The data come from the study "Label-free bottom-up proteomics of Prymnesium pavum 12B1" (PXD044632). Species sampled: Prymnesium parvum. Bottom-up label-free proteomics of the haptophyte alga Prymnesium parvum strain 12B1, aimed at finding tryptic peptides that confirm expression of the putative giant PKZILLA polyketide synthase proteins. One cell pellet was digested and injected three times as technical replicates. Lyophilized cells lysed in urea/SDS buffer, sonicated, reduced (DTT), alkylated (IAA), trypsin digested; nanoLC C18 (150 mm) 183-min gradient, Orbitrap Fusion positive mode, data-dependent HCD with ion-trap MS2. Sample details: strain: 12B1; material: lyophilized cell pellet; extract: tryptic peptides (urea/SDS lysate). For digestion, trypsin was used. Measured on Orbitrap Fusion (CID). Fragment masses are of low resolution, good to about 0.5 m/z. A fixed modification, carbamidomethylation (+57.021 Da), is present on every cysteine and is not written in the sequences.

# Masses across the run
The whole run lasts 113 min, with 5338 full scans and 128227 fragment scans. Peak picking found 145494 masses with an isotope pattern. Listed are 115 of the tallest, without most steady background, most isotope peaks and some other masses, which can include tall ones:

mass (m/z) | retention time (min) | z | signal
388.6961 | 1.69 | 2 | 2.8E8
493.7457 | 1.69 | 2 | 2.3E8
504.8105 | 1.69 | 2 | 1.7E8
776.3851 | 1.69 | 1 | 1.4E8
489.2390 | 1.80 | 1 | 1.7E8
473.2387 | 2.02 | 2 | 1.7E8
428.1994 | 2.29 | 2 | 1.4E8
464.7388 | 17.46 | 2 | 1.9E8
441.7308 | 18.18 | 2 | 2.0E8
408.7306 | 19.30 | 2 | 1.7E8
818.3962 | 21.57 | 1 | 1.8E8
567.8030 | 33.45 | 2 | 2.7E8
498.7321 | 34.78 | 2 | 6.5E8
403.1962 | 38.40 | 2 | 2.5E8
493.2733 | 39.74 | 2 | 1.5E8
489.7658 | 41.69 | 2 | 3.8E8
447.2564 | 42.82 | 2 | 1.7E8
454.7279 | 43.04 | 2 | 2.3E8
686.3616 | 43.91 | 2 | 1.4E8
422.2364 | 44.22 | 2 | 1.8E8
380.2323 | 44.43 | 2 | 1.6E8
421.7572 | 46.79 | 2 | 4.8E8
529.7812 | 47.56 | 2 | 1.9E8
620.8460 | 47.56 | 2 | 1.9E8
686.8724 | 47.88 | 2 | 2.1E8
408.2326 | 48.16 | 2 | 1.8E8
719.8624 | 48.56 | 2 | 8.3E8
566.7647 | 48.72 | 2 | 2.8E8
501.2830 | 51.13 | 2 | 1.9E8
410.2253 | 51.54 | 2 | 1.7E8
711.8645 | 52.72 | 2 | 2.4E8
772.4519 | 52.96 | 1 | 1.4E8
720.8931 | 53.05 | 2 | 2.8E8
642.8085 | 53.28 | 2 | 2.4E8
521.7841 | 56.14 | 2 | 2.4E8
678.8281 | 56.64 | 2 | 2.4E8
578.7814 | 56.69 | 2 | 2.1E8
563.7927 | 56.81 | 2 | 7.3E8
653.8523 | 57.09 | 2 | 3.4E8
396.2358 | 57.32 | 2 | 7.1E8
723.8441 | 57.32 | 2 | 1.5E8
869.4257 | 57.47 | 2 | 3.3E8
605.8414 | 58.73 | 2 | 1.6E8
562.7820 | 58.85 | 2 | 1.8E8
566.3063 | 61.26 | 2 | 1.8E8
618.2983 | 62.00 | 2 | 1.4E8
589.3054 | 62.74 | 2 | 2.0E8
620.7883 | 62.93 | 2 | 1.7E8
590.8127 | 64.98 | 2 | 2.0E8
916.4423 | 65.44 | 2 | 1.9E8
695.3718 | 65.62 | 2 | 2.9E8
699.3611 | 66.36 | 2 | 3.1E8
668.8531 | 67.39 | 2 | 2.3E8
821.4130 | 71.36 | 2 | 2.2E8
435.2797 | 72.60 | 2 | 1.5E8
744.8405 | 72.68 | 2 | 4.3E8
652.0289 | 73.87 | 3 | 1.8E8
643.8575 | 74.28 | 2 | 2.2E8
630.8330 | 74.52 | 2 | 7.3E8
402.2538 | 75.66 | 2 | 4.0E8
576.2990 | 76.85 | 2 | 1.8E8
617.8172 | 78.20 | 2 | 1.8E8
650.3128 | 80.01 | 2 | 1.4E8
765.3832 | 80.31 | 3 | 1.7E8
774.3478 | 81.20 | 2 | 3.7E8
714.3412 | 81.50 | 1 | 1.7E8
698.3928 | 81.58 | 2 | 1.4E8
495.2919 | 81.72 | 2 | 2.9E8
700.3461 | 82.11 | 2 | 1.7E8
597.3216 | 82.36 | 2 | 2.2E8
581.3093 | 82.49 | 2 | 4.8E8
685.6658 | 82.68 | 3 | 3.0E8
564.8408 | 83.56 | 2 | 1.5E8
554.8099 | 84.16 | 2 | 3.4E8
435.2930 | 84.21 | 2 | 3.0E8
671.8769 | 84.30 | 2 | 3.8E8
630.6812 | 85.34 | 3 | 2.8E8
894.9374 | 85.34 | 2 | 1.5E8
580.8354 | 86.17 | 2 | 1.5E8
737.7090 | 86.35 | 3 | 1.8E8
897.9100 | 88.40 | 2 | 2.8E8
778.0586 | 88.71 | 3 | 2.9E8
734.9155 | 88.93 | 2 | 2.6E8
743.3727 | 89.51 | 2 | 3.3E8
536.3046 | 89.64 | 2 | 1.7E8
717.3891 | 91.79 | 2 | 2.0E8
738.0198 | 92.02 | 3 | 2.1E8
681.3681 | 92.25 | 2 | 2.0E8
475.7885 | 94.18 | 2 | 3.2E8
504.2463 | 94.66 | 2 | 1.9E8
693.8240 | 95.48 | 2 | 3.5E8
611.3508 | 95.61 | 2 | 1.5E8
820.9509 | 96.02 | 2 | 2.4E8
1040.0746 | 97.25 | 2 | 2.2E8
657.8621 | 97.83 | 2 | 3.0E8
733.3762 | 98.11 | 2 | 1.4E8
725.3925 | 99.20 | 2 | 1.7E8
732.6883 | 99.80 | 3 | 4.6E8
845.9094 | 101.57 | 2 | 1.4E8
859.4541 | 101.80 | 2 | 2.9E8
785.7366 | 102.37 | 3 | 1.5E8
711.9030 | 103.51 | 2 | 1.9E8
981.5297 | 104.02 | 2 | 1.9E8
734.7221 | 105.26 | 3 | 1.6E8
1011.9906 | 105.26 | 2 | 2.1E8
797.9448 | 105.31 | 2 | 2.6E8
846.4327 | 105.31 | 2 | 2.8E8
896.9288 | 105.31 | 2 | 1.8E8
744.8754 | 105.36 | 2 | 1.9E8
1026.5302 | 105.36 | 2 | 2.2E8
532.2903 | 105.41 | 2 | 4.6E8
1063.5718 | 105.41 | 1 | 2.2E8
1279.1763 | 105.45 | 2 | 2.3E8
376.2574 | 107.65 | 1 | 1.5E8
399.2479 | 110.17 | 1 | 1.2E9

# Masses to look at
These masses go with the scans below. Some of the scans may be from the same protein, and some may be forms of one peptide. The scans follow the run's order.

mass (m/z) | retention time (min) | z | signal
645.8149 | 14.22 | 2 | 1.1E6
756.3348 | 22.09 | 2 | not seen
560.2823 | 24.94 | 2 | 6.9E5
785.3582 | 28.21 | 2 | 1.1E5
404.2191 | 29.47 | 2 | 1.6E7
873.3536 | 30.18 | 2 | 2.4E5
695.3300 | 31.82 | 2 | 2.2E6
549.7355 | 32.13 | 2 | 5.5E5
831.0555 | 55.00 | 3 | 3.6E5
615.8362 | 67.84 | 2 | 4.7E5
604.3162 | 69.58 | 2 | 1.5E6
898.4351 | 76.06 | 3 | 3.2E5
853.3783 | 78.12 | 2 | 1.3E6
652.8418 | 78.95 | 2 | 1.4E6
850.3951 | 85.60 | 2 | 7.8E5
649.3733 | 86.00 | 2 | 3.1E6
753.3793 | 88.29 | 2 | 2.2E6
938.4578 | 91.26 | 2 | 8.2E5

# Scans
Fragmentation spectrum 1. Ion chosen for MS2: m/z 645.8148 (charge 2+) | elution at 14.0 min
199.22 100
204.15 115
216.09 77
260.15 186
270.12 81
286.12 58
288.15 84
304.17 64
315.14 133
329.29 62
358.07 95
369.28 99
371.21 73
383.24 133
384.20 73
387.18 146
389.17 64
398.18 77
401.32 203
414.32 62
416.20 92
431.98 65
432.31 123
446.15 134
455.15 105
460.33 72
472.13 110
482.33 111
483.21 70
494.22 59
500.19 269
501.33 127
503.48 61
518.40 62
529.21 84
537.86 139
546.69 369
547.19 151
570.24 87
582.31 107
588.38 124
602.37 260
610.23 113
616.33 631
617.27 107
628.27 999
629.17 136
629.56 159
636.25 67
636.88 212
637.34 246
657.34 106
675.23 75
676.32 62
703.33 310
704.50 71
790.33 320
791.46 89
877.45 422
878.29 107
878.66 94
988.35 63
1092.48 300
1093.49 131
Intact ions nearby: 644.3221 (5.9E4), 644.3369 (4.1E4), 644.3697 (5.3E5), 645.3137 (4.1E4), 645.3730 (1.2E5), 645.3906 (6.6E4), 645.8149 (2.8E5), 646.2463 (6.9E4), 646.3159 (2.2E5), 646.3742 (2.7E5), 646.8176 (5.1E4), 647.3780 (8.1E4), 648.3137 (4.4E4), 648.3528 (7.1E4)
Proposed peptide: VVSQSSSPSGAER
Reliability: confident, 99%
From: Nucleoside diphosphate kinase, mitochondrial (AB1Y20_022949, A0AB34JCN9)
Assignments: 199.22: b2; 304.17: y2; 432.31: y4; 501.33: b5; 503.48: y10(2+); 546.69: y11(2+); 570.24: b6-H2O; 588.38: b6; 616.33: y6; 617.27: y6 iso1; 636.88: precursor-H2O(2+); 657.34: b7-H2O; 675.23: b7; 703.33: y7; 704.50: y7 iso1; 790.33: y8; 791.46: y8 iso1; 877.45: y9; 878.29: y9 iso1; 1092.48: y11; 1093.49: y11 iso1

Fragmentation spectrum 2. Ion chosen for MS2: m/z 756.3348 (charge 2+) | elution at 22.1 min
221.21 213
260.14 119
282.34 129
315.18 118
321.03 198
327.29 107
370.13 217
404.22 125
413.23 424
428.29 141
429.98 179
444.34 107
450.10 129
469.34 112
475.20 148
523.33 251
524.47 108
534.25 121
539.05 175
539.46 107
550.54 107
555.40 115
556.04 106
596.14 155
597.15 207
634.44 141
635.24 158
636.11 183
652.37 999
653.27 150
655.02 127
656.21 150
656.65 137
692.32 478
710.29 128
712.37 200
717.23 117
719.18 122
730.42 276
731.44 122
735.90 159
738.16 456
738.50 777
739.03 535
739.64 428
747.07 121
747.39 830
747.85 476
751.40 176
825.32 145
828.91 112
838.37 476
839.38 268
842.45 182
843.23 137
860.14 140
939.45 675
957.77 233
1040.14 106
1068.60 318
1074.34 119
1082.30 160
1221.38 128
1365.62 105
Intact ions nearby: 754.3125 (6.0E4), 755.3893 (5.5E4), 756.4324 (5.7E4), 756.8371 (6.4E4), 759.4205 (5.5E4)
Proposed peptide: ANEEETSVETTSSK
Reliability: confident, 99%
From: PX domain-containing protein (AB1Y20_007731, A0AB34IYV4)
Assignments: 315.18: b3; 404.22: y4-H2O; 523.33: y5; 524.47: y5 iso1; 652.37: y6; 653.27: y6 iso1; 656.21: b6-H2O; 747.39: precursor-H2O(2+); 751.40: y7; 838.37: y8; 839.38: y8 iso1; 842.45: b8-H2O; 939.45: y9; 1068.60: y10; 1365.62: b13

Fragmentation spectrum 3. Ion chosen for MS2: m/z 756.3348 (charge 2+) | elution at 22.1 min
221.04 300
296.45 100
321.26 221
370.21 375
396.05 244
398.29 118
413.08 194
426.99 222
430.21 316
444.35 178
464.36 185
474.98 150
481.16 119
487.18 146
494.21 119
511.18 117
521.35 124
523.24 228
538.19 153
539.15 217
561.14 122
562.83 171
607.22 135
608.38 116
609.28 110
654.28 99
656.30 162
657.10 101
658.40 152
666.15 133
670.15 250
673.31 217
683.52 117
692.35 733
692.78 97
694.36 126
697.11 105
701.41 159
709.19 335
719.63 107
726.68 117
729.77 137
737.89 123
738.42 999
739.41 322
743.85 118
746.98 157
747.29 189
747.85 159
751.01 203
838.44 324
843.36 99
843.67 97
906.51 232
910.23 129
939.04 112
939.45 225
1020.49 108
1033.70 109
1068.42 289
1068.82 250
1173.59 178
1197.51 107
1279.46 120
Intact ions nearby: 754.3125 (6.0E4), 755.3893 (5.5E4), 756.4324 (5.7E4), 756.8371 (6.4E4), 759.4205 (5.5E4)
Same precursor as scan 2 and at about the same time. The peaks in common include that scan's y5, y8, y9 and y10.
Proposed peptide: ANEEETSVETTSSK
Reliability: confident, 99%
From: PX domain-containing protein (AB1Y20_007731, A0AB34IYV4)
Assignments: 321.26: y3; 444.35: b4; 523.24: y5; 656.30: b6-H2O; 747.29: precursor-H2O(2+); 838.44: y8; 843.36: b8-NH3; 939.45: y9; 1068.42: y10; 1173.59: b11-H2O; 1197.51: y11

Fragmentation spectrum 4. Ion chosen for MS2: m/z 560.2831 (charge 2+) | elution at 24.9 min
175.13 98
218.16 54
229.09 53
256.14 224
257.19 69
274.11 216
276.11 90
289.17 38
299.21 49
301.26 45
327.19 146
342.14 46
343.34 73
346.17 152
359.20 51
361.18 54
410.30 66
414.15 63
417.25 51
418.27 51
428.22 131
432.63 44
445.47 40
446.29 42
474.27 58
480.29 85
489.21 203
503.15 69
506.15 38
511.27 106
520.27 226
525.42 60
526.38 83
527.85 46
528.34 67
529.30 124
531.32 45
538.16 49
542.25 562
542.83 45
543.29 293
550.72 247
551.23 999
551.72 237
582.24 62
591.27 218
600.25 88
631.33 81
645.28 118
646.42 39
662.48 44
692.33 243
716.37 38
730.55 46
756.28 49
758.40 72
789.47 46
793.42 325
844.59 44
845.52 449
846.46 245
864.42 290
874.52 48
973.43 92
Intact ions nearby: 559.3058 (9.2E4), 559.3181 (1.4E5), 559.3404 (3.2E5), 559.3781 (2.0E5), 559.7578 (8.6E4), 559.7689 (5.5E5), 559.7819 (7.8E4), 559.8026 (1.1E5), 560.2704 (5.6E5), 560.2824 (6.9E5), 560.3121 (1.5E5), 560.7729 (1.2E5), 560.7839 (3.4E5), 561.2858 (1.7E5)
Proposed peptide: AAIATTADETR
Reliability: confident, 99%
From: phosphoacetylglucosamine mutase (AB1Y20_014396, A0AB34IDJ2)
Assignments: 175.13: y1; 256.14: b3; 276.11: y2; 299.21: a4; 327.19: b4; 410.30: b5-H2O; 428.22: b5; 480.29: y9-H2O(2+); 489.21: y9(2+); 503.15: y4-NH3; 511.27: b6-H2O; 520.27: y4; 529.30: b6; 551.23: precursor-H2O(2+); 582.24: b7-H2O; 591.27: y5; 600.25: b7; 692.33: y6; 793.42: y7; 864.42: y8

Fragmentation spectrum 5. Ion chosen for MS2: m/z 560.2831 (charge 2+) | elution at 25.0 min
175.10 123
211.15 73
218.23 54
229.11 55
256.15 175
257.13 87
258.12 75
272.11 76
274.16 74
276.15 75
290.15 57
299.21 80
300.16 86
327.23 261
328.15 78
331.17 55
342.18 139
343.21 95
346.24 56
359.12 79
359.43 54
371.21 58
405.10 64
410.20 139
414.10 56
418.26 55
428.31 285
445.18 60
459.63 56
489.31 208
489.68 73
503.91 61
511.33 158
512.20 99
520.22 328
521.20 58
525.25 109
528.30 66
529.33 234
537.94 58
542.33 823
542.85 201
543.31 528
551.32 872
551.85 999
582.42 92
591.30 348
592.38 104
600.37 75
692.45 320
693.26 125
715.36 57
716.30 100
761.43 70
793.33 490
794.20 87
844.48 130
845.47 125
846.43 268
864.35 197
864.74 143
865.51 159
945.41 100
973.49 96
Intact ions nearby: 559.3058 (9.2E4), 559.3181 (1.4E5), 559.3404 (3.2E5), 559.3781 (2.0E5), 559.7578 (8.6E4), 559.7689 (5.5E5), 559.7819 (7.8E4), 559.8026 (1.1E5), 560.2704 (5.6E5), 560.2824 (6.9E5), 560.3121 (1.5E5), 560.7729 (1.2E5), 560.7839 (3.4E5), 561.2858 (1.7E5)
Same precursor as scan 4 and at about the same time. The peaks in common include that scan's y1, y2, y4, y5, y6, y7, y8 and y9(2+).
Proposed peptide: AAIATTADETR
Reliability: confident, 99%
From: phosphoacetylglucosamine mutase (AB1Y20_014396, A0AB34IDJ2)
Assignments: 175.10: y1; 256.15: b3; 276.15: y2; 299.21: a4; 327.23: b4; 405.10: y3; 410.20: b5-H2O; 428.31: b5; 489.31: y9(2+); 511.33: b6-H2O; 520.22: y4; 521.20: y4 iso1; 525.25: y10(2+); 529.33: b6; 551.32: precursor-H2O(2+); 582.42: b7-H2O; 591.30: y5; 592.38: y5 iso1; 600.37: b7; 692.45: y6; 693.26: y6 iso1; 715.36: b8; 793.33: y7; 794.20: y7 iso1; 844.48: b9; 846.43: y8-H2O; 864.35: y8; 945.41: b10

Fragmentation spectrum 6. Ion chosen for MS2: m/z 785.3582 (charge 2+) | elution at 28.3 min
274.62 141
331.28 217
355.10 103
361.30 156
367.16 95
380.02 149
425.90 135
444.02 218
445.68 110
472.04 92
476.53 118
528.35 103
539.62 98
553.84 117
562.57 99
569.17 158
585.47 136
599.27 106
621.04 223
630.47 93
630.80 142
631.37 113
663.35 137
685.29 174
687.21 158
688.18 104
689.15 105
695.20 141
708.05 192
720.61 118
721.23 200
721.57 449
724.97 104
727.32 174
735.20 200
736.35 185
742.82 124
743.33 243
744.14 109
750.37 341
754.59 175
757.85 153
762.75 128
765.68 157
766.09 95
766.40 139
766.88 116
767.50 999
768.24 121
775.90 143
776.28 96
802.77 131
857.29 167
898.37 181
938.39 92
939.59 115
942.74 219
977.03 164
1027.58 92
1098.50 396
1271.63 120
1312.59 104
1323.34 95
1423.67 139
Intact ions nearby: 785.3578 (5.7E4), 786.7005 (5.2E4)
Proposed peptide: GEADVAEANNGPNPSK
Reliability: fairly confident, 95%
From: DNA-directed RNA polymerase subunit (AB1Y20_005349, A0AB34J6Z3)
Assignments: 331.28: y3; 355.10: b4-H2O; 472.04: b5; 599.27: y6; 743.33: b8; 744.14: b8 iso1; 776.28: precursor-H2O(2+); 857.29: b9; 898.37: y9; 1027.58: y10; 1098.50: y11; 1312.59: y13; 1423.67: b15

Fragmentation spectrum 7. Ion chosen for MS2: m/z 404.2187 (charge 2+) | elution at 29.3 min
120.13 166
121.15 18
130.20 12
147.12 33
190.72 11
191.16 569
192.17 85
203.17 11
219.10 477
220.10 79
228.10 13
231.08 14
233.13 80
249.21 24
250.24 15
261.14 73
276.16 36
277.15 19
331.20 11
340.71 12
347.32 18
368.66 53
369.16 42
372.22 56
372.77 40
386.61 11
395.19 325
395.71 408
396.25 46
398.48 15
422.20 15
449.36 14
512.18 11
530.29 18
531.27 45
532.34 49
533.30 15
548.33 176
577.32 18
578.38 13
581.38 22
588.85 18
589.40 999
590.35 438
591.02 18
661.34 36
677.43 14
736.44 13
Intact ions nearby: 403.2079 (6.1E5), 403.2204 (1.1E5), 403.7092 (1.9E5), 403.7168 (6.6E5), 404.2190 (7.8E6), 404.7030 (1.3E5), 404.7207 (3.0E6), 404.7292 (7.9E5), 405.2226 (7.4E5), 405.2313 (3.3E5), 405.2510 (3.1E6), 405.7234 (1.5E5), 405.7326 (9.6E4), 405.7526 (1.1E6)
Proposed peptide: none found

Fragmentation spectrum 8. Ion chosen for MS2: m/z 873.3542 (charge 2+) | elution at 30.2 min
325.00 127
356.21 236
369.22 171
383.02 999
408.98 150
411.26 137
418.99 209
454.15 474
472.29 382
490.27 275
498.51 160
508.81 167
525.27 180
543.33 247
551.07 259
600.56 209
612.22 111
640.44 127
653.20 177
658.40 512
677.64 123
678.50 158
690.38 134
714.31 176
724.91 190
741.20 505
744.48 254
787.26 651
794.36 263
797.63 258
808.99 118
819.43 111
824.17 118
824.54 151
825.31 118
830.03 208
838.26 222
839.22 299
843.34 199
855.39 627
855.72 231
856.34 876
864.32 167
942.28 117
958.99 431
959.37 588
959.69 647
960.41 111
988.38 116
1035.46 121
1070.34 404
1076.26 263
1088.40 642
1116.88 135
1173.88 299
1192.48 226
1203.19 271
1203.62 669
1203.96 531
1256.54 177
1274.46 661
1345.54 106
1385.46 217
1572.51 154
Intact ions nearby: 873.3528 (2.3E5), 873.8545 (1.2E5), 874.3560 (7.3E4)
Proposed peptide: EAEAAADEPQDEEADR
Reliability: confident, 99%
From: RNA helicase (AB1Y20_006806, A0AB34J2V6)
Assignments: 383.02: b4-H2O; 454.15: b5-H2O; 472.29: b5; 490.27: y4; 525.27: b6-H2O; 543.33: b6; 640.44: b7-H2O; 658.40: b7; 787.26: b8; 808.99: y15(2+); 864.32: precursor-H2O(2+); 959.69: y8; 1088.40: y9; 1203.62: y10; 1256.54: b12; 1274.46: y11; 1345.54: y12; 1385.46: b13

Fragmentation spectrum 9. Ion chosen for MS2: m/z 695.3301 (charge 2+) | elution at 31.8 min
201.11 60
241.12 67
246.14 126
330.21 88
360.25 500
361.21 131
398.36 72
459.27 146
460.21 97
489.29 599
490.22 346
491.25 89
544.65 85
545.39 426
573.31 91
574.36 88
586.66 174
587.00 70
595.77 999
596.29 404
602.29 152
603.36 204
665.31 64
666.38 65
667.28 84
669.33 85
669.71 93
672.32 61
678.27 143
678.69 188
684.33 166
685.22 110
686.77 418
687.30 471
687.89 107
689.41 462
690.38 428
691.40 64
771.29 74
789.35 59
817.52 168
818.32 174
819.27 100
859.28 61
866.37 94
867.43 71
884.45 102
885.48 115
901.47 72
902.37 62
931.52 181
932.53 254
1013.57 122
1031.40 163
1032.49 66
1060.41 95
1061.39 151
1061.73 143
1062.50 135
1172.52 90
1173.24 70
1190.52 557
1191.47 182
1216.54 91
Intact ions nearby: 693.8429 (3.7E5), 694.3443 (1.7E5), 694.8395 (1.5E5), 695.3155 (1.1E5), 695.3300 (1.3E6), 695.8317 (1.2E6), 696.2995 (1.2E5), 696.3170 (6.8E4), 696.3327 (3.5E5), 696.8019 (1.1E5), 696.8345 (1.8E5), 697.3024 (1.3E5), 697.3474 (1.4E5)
Proposed peptide: TVEENQSLENAR
Reliability: confident, 99%
From: Nucleoside diphosphate kinase, mitochondrial (AB1Y20_022949, A0AB34JCN9)
Assignments: 201.11: b2; 246.14: y2; 330.21: b3; 360.25: y3; 361.21: y3 iso1; 459.27: b4; 489.29: y4; 545.39: a5; 573.31: b5; 595.77: y10(2+); 602.29: y5; 672.32: y6-NH3; 684.33: b6-NH3; 686.77: precursor-H2O(2+); 687.30: precursor-NH3(2+); 689.41: y6; 771.29: b7-NH3; 817.52: y7; 884.45: b8-NH3; 901.47: b8; 931.52: y8; 1013.57: b9-NH3; 1060.41: y9; 1172.52: y10-NH3

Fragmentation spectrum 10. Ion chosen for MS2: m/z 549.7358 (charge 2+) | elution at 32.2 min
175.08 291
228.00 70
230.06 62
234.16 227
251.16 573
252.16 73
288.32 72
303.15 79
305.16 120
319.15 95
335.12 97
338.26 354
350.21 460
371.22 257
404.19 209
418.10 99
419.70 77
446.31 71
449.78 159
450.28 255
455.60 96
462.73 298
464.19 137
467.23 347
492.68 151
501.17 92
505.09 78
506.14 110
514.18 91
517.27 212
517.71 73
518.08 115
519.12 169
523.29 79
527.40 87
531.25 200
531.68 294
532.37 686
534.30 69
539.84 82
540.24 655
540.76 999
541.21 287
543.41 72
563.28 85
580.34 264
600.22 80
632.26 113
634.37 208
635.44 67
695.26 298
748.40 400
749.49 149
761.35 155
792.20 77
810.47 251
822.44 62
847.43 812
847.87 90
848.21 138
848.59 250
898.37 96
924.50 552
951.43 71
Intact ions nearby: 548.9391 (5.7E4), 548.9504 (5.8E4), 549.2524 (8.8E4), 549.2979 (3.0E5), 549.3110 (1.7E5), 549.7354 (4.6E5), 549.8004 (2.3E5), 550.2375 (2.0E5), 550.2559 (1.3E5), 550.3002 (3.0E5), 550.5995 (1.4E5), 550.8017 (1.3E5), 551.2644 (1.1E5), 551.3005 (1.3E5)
Proposed peptide: SSNDDLEYR
Reliability: confident, 99%
From: Serine/threonine-protein phosphatase 2A 55 kDa regulatory subunit B (AB1Y20_015080, A0AB34K0D0)
Assignments: 175.08: b2 or y1; 338.26: y2; 404.19: b4; 450.28: y3-NH3; 462.73: y7(2+); 467.23: y3; 501.17: b5-H2O; 519.12: b5; 540.76: precursor-H2O(2+); 563.28: y4-NH3; 580.34: y4; 632.26: b6; 695.26: y5; 761.35: b7; 810.47: y6; 924.50: y7

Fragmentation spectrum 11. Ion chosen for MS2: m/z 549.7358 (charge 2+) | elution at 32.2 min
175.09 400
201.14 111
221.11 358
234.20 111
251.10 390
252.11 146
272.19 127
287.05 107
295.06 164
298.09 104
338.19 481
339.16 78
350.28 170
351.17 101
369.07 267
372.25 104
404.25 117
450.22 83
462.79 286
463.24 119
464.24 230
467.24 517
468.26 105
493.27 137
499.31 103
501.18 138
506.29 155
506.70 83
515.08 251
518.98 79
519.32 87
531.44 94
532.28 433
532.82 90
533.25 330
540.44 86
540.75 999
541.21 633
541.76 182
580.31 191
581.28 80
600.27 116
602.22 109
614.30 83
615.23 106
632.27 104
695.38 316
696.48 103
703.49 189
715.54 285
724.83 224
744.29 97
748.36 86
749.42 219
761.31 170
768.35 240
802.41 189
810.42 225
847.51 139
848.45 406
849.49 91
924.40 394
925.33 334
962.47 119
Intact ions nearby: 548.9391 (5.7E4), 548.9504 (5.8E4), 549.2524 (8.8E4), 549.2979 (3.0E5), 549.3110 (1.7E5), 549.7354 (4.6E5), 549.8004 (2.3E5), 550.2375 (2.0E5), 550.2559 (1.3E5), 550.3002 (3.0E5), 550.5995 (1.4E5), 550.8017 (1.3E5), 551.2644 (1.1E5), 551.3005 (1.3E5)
Same precursor as scan 10 and at about the same time. The peaks in common include that scan's b7, y2, y3, y4, y5, y6, y7 and y7(2+).
Proposed peptide: SSNDDLEYR
Reliability: confident, 99%
From: Serine/threonine-protein phosphatase 2A 55 kDa regulatory subunit B (AB1Y20_015080, A0AB34K0D0)
Assignments: 175.09: y1 or b2; 272.19: b3-NH3; 338.19: y2; 404.25: b4; 450.22: y3-NH3; 462.79: y7(2+); 467.24: y3; 468.26: y3 iso1; 501.18: b5-H2O; 506.29: y8(2+); 519.32: b5; 540.75: precursor-H2O(2+); 580.31: y4; 581.28: y4 iso1; 614.30: b6-H2O; 615.23: b6-NH3; 632.27: b6; 695.38: y5; 696.48: y5 iso1; 744.29: b7-NH3; 761.31: b7; 810.42: y6; 924.40: y7

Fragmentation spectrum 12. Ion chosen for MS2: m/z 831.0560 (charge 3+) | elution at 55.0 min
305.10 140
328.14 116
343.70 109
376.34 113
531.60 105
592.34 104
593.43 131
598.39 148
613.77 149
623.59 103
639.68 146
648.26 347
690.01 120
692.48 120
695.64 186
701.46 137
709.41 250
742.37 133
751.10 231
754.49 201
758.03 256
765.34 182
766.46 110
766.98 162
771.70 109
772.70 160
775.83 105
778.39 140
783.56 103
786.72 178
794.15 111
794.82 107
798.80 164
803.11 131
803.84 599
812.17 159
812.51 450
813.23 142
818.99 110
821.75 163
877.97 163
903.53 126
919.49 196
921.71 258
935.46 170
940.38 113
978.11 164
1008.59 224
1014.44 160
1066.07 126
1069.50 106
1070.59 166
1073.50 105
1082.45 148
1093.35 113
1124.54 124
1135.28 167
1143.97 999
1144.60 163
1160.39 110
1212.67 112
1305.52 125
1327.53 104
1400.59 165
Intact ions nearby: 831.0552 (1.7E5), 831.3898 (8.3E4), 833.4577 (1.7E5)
Proposed peptide: AAAFDSSSSALSTPNPTTSHGSGNVK
Reliability: tentative, 60%
From: Cytosolic iron-sulfur protein assembly protein CIAO1 homolog (AB1Y20_010870, A0AB34IQX6), if the peptide is right
Assignments: 648.26: y13(2+); 742.37: y15(2+); 798.80: y16(2+); 803.84: b17(2+); 877.97: y18(2+); 921.71: y19(2+); 1008.59: y21(2+) or b11; 1066.07: y22(2+)

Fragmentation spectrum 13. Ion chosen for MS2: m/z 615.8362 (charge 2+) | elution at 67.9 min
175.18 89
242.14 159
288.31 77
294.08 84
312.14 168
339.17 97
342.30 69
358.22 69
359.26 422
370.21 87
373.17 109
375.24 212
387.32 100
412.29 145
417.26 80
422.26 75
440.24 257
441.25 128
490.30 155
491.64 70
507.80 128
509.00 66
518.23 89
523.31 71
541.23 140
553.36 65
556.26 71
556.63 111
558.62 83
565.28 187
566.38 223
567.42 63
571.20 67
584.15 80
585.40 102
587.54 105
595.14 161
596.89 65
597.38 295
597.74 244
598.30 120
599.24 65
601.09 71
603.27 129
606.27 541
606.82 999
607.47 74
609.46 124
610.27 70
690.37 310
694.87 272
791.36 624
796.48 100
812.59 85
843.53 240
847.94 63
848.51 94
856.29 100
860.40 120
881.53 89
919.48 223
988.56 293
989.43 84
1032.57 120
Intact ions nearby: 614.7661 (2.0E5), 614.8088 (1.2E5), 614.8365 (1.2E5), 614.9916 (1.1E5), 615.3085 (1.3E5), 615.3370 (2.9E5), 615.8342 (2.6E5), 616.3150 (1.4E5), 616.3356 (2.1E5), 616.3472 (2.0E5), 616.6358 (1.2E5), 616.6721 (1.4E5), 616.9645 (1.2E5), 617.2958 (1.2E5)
Proposed peptide: TPLQTSIDLSR
Reliability: confident, 99%
From: Selenocysteine-specific elongation factor (AB1Y20_019479, A0AB34JVZ7)
Assignments: 175.18: y1; 294.08: b3-H2O; 312.14: b3; 358.22: y3-NH3; 375.24: y3; 412.29: a4; 422.26: b4-H2O; 440.24: b4; 490.30: y4; 523.31: b5-H2O; 541.23: b5; 556.26: y10-H2O(2+); 565.28: y10(2+); 603.27: y5; 606.82: precursor-H2O(2+); 690.37: y6; 791.36: y7; 856.29: b8; 919.48: y8; 1032.57: y9

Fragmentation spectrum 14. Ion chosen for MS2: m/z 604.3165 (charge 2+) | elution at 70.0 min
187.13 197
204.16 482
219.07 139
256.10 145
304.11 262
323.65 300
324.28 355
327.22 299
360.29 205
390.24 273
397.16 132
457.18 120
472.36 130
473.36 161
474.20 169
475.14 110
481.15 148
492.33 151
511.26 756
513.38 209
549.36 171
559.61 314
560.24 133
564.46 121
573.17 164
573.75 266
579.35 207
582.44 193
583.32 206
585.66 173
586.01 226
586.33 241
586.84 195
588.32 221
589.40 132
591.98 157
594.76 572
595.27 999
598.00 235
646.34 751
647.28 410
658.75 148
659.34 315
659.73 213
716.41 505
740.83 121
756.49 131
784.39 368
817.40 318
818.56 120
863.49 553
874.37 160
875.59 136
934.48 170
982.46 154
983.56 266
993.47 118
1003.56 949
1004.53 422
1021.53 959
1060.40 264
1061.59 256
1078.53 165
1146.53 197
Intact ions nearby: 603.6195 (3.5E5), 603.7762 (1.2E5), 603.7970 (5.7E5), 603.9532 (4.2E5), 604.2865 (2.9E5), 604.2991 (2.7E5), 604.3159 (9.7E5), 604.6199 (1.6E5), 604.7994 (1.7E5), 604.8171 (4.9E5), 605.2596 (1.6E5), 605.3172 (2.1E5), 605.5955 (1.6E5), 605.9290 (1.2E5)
Proposed peptide: SVSAFQDLNVK
Reliability: confident, 99%
From: Nucleoside diphosphate kinase, mitochondrial (AB1Y20_022949, A0AB34JCN9)
Assignments: 187.13: b2; 256.10: b3-H2O; 327.22: b4-H2O; 360.29: y3; 473.36: y4; 474.20: b5-H2O; 492.33: b5; 511.26: y9(2+); 588.32: y5; 595.27: precursor-H2O(2+); 716.41: y6; 863.49: y7; 934.48: y8; 1021.53: y9

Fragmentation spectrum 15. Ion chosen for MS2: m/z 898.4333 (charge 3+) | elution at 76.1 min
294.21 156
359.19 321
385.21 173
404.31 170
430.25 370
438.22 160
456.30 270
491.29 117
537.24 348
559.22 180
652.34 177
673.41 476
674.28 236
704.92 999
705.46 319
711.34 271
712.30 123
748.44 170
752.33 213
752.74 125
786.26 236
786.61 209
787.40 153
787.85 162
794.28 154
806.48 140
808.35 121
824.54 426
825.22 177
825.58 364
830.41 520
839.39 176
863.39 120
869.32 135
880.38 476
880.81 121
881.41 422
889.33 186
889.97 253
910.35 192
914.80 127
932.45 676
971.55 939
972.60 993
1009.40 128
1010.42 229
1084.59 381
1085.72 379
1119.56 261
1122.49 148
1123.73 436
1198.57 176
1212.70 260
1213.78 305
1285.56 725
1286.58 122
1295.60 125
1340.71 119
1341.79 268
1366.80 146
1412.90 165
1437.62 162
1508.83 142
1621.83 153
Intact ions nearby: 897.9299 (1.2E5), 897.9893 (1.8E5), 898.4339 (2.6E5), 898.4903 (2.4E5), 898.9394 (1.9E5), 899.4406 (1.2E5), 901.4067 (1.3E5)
Proposed peptide: unidentified

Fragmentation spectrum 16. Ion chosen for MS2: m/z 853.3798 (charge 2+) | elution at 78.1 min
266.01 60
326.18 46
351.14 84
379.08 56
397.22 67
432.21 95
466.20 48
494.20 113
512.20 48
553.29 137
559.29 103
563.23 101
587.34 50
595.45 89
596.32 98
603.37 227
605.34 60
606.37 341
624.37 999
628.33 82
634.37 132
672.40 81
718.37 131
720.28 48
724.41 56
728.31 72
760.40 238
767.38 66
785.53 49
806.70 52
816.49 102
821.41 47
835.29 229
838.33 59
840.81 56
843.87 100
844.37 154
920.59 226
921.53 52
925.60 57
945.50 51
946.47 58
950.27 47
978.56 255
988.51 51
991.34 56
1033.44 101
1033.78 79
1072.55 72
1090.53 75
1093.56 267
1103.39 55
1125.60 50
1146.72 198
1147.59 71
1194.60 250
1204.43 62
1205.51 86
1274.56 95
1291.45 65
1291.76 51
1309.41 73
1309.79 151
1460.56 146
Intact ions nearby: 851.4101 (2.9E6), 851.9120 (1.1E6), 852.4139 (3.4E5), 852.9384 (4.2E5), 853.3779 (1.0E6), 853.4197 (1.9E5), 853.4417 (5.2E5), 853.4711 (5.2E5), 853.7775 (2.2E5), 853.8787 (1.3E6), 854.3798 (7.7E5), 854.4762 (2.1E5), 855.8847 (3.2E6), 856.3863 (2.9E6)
Proposed peptide: EGPLDTDGASEAMADVK
Reliability: confident, 99%
From: non-specific serine/threonine protein kinase (AB1Y20_020895, A0AB34JYS0)
Assignments: 266.01: b3-H2O; 379.08: b4-H2O; 397.22: b4; 432.21: y4; 494.20: b5-H2O; 512.20: b5; 563.23: y5; 595.45: b6-H2O; 634.37: y6; 728.31: b7; 760.40: y15(2+); 767.38: b8-H2O; 785.53: b8; 838.33: b9-H2O; 844.37: precursor-H2O(2+); 925.60: b10-H2O; 978.56: y10; 1072.55: b11; 1093.56: y11; 1125.60: b12-H2O; 1194.60: y12; 1274.56: b13; 1291.45: y13-H2O; 1309.79: y13; 1460.56: b15

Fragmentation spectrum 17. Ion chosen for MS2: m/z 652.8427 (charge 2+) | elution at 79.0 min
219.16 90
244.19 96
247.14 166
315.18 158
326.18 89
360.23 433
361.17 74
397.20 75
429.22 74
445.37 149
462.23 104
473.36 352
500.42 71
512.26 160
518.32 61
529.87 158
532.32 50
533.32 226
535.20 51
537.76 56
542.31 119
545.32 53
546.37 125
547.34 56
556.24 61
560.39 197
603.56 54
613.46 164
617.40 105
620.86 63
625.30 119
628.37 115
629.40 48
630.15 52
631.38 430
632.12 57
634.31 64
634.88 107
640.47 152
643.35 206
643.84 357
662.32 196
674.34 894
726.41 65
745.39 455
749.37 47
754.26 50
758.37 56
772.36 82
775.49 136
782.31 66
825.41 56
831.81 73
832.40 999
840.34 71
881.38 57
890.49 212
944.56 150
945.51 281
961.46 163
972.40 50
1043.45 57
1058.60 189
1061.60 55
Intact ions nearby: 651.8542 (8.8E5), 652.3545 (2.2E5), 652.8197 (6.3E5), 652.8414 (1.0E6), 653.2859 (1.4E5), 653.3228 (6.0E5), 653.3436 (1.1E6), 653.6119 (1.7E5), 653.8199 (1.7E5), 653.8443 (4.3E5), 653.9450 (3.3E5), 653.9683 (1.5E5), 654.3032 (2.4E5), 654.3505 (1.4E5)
Proposed peptide: VFLISAPDEASR
Reliability: confident, 99%
From: non-specific serine/threonine protein kinase (AB1Y20_020895, A0AB34JYS0)
Assignments: 219.16: a2; 244.19: y2-H2O; 247.14: b2; 315.18: y3-H2O; 360.23: b3; 361.17: b3 iso1; 445.37: a4; 462.23: y4; 473.36: b4; 529.87: y10(2+); 532.32: a5; 542.31: b5-H2O; 560.39: b5; 613.46: b6-H2O; 631.38: b6; 643.84: precursor-H2O(2+); 674.34: y6; 745.39: y7; 825.41: b8-H2O; 832.40: y8; 944.56: a9; 945.51: y9; 972.40: b9; 1043.45: b10; 1058.60: y10

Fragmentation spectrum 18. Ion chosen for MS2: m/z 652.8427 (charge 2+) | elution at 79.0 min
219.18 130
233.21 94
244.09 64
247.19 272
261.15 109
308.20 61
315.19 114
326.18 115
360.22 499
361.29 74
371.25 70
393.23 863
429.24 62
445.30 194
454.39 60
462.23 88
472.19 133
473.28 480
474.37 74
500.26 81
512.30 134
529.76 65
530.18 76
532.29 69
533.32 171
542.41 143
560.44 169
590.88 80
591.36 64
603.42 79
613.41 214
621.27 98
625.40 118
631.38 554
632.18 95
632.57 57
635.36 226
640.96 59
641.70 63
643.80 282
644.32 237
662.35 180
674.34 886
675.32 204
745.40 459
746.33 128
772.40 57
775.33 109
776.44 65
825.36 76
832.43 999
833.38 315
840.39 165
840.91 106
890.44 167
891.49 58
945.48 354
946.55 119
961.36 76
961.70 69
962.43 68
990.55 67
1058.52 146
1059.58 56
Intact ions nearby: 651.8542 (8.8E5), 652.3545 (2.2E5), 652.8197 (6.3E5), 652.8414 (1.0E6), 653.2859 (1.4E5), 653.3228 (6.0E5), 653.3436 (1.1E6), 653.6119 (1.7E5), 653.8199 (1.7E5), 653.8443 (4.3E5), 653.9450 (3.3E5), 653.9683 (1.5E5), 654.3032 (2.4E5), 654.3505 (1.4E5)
The same precursor as scan 17 and at about the same time. Shared peaks include that scan's b6, y4, y6, y7, y8, y9, y10 and y10(2+).
Proposed peptide: VFLISAPDEASR
Reliability: confident, 99%
From: non-specific serine/threonine protein kinase (AB1Y20_020895, A0AB34JYS0)
Assignments: 219.18: a2; 244.09: y2-H2O; 247.19: b2; 315.19: y3-H2O; 360.22: b3; 361.29: b3 iso1; 445.30: a4; 462.23: y4; 473.28: b4 or y9(2+); 529.76: y10(2+); 532.29: a5; 542.41: b5-H2O; 560.44: b5; 613.41: b6-H2O; 631.38: b6; 643.80: precursor-H2O(2+); 674.34: y6; 675.32: y6 iso1; 745.40: y7; 746.33: y7 iso1; 832.43: y8; 833.38: y8 iso1; 945.48: y9; 946.55: y9 iso1; 1058.52: y10; 1059.58: y10 iso1

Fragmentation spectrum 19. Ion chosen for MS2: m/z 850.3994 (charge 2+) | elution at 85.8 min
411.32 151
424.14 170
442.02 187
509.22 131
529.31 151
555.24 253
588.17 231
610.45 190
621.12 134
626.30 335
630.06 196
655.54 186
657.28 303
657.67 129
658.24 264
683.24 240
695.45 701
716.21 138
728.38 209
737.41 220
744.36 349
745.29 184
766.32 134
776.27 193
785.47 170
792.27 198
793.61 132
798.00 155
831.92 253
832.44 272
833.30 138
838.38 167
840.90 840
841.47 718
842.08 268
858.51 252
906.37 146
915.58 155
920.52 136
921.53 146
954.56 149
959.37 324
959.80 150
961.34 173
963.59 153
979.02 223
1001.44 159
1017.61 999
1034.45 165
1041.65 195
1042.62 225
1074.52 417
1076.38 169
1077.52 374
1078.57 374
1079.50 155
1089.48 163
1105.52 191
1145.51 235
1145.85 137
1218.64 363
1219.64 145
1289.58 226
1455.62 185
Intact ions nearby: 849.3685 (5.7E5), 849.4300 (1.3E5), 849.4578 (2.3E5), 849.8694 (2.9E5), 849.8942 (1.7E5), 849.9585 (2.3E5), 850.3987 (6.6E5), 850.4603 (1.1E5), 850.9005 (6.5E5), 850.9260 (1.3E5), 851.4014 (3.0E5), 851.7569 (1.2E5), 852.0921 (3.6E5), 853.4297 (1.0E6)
Proposed peptide: [-17.0265]-QNSELADTYGNLVHR
Reliability: confident, 99%
From: Nucleoside diphosphate kinase, mitochondrial (AB1Y20_022949, A0AB34JCN9)
Assignments: 411.32: y3; 424.14: b4-H2O; 442.02: b4; 555.24: b5; 626.30: b6; 630.06: y11(2+); 695.45: y6; 840.90: precursor-H2O(2+); 858.51: y7; 959.37: y8; 1034.45: a10; 1074.52: y9; 1145.51: y10; 1289.58: b12

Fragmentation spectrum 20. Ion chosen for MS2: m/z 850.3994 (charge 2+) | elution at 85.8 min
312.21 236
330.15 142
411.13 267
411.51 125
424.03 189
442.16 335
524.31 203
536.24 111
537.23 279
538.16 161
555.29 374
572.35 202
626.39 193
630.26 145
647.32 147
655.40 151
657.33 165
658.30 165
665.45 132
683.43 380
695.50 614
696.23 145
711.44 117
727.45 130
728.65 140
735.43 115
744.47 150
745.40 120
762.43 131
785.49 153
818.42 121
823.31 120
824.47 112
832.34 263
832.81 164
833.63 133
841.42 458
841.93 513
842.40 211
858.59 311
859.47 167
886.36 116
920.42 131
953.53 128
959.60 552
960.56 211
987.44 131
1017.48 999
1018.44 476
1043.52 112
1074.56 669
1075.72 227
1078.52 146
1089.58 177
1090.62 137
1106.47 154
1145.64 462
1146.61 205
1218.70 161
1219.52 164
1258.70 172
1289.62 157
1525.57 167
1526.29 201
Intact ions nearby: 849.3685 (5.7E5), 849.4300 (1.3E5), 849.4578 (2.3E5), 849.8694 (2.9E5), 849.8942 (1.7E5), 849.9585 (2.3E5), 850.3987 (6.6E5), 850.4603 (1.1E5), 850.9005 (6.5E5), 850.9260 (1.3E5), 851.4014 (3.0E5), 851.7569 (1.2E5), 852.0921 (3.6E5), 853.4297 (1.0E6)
The same precursor as scan 19 and at about the same time. Shared peaks include that scan's b6, b12, y3, y6, y7, y8, y9 and y10.
Proposed peptide: [-17.0265]-QNSELADTYGNLVHR
Reliability: confident, 99%
From: Nucleoside diphosphate kinase, mitochondrial (AB1Y20_022949, A0AB34JCN9)
Assignments: 312.21: y2; 411.13: y3; 442.16: b4; 524.31: y4; 537.23: b5-H2O; 555.29: b5; 626.39: b6; 695.50: y6; 841.42: precursor-H2O(2+); 858.59: y7; 859.47: y7 iso1; 959.60: y8; 960.56: y8 iso1; 987.44: b9-H2O; 1074.56: y9; 1075.72: y9 iso1; 1145.64: y10; 1146.61: y10 iso1; 1258.70: y11; 1289.62: b12; 1525.57: b14

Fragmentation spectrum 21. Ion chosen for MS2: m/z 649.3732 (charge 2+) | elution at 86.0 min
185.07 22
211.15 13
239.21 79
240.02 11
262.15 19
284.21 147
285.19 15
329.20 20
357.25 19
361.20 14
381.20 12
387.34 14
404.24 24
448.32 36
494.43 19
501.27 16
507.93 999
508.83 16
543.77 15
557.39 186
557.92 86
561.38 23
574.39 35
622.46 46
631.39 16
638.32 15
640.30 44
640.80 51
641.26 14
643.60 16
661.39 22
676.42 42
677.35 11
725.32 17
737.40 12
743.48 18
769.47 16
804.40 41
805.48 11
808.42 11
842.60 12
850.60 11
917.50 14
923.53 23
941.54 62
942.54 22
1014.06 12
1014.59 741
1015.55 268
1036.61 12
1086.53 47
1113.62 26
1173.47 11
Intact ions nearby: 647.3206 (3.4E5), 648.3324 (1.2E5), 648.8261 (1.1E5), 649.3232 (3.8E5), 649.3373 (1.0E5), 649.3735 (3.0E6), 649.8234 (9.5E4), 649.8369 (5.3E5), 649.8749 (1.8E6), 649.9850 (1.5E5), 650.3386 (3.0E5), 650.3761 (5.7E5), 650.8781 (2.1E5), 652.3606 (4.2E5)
Proposed peptide: LAVPLQDLSVSR
Reliability: confident, 99%
From: Nucleoside diphosphate kinase, mitochondrial (AB1Y20_022949, A0AB34JCN9)
Assignments: 185.07: b2; 284.21: b3; 448.32: y4; 507.93: y9(2+); 557.39: y10(2+); 561.38: y5; 622.46: b6; 676.42: y6; 677.35: y6 iso1; 804.40: y7; 805.48: y7 iso1; 1014.59: y9; 1015.55: y9 iso1; 1113.62: y10

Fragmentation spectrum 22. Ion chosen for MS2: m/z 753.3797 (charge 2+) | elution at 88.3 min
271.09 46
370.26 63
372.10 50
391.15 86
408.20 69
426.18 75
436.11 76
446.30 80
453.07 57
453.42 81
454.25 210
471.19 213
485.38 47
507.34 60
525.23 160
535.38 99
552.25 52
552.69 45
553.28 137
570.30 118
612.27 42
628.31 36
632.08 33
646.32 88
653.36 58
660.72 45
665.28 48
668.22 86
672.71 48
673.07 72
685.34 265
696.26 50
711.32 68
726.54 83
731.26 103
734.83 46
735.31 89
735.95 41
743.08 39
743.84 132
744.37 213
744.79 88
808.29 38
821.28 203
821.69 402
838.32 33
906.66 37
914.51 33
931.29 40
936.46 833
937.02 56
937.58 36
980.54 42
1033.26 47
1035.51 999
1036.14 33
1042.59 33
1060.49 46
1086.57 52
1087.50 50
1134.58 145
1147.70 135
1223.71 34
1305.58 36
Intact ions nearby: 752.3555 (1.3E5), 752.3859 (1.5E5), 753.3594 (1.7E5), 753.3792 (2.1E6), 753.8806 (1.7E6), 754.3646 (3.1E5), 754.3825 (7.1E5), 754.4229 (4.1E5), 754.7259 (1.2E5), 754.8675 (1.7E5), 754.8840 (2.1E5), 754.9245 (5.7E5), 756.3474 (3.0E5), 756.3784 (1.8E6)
Proposed peptide: SLGNVVDPYDALSR
Reliability: fairly confident, 90%
From: Nucleoside diphosphate kinase, mitochondrial (AB1Y20_022949, A0AB34JCN9)
Assignments: 372.10: b4; 446.30: y4; 454.25: b5-NH3; 471.19: b5; 552.25: b6-H2O; 553.28: b6-NH3; 570.30: b6; 653.36: y12(2+); 685.34: b7; 744.37: precursor-H2O(2+); 821.28: y7; 936.46: y8; 1035.51: y9; 1042.59: b10-H2O; 1060.49: b10; 1134.58: y10; 1305.58: y12

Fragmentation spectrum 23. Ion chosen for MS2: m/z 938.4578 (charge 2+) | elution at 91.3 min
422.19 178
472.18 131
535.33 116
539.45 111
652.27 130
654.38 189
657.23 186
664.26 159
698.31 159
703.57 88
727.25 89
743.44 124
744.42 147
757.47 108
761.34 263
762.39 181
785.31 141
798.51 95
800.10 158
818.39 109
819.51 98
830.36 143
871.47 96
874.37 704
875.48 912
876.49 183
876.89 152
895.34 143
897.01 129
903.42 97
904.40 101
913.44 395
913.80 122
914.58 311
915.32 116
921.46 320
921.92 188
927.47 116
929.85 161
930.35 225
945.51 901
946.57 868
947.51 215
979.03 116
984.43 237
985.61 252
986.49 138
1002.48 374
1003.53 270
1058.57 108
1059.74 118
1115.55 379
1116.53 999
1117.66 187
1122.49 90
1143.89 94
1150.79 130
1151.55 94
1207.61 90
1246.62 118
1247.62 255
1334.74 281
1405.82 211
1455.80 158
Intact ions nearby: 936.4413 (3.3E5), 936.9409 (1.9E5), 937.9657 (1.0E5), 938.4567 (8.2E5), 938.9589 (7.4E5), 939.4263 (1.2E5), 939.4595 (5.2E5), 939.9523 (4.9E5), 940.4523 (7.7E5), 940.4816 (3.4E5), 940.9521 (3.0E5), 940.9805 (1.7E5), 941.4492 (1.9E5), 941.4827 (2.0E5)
Proposed peptide: IADTAASMGIAPIELCDK
Reliability: confident, 99%
From: Nucleoside diphosphate kinase, mitochondrial (AB1Y20_022949, A0AB34JCN9)
Assignments: 422.19: y3; 472.18: b5; 535.33: y4; 664.26: y5; 761.34: b8; 818.39: b9; 874.37: y7; 903.42: a10; 913.44: b10-H2O; 927.47: y8-H2O; 945.51: y8; 984.43: b11-H2O; 1002.48: b11; 1003.53: b11 iso1; 1058.57: y9; 1115.55: y10; 1246.62: y11

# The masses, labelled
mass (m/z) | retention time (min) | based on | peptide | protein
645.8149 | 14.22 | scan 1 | VVSQSSSPSGAER | Nucleoside diphosphate kinase, mitochondrial (A0AB34JCN9)
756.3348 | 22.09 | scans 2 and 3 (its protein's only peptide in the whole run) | ANEEETSVETTSSK | PX domain-containing protein (A0AB34IYV4) (rests on one peptide)
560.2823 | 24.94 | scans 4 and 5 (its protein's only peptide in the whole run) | AAIATTADETR | phosphoacetylglucosamine mutase (A0AB34IDJ2) (rests on one peptide)
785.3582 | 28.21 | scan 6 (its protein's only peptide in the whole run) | GEADVAEANNGPNPSK | DNA-directed RNA polymerase subunit (A0AB34J6Z3) (rests on one peptide)
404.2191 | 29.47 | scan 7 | unknown | -
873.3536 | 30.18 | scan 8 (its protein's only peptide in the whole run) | EAEAAADEPQDEEADR | RNA helicase (A0AB34J2V6) (rests on one peptide)
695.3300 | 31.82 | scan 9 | TVEENQSLENAR | Nucleoside diphosphate kinase, mitochondrial (A0AB34JCN9)
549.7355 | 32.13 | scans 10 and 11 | SSNDDLEYR | Serine/threonine-protein phosphatase 2A 55 kDa regulatory subunit B (A0AB34K0D0)
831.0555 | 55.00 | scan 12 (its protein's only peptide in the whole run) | AAAFDSSSSALSTPNPTTSHGSGNVK (uncertain) | Cytosolic iron-sulfur protein assembly protein CIAO1 homolog (A0AB34IQX6), if the peptide is right (rests on one peptide)
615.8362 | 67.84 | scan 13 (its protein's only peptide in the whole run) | TPLQTSIDLSR | Selenocysteine-specific elongation factor (A0AB34JVZ7) (rests on one peptide)
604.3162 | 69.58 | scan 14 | SVSAFQDLNVK | Nucleoside diphosphate kinase, mitochondrial (A0AB34JCN9)
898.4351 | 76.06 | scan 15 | unknown | -
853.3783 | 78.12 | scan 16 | EGPLDTDGASEAMADVK | non-specific serine/threonine protein kinase (A0AB34JYS0)
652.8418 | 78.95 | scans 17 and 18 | VFLISAPDEASR | non-specific serine/threonine protein kinase (A0AB34JYS0)
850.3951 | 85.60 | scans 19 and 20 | [-17.0265]-QNSELADTYGNLVHR | Nucleoside diphosphate kinase, mitochondrial (A0AB34JCN9)
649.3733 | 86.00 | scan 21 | LAVPLQDLSVSR | Nucleoside diphosphate kinase, mitochondrial (A0AB34JCN9)
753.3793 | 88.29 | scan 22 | SLGNVVDPYDALSR | Nucleoside diphosphate kinase, mitochondrial (A0AB34JCN9)
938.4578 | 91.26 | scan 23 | IADTAASMGIAPIELCDK | Nucleoside diphosphate kinase, mitochondrial (A0AB34JCN9)

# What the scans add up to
- Scans 1, 9, 14, 19, 20, 21, 22 and 23: 7 peptides of Nucleoside diphosphate kinase, mitochondrial (AB1Y20_022949, A0AB34JCN9). These scans cover residues 31-43, 259-287, 399-410, 448-459, 512-525 and 556-570 of its 914 residues.
- Scans 16, 17 and 18: 2 peptides of non-specific serine/threonine protein kinase (AB1Y20_020895, A0AB34JYS0). These scans cover residues 159-170 and 519-535 of its 542 residues.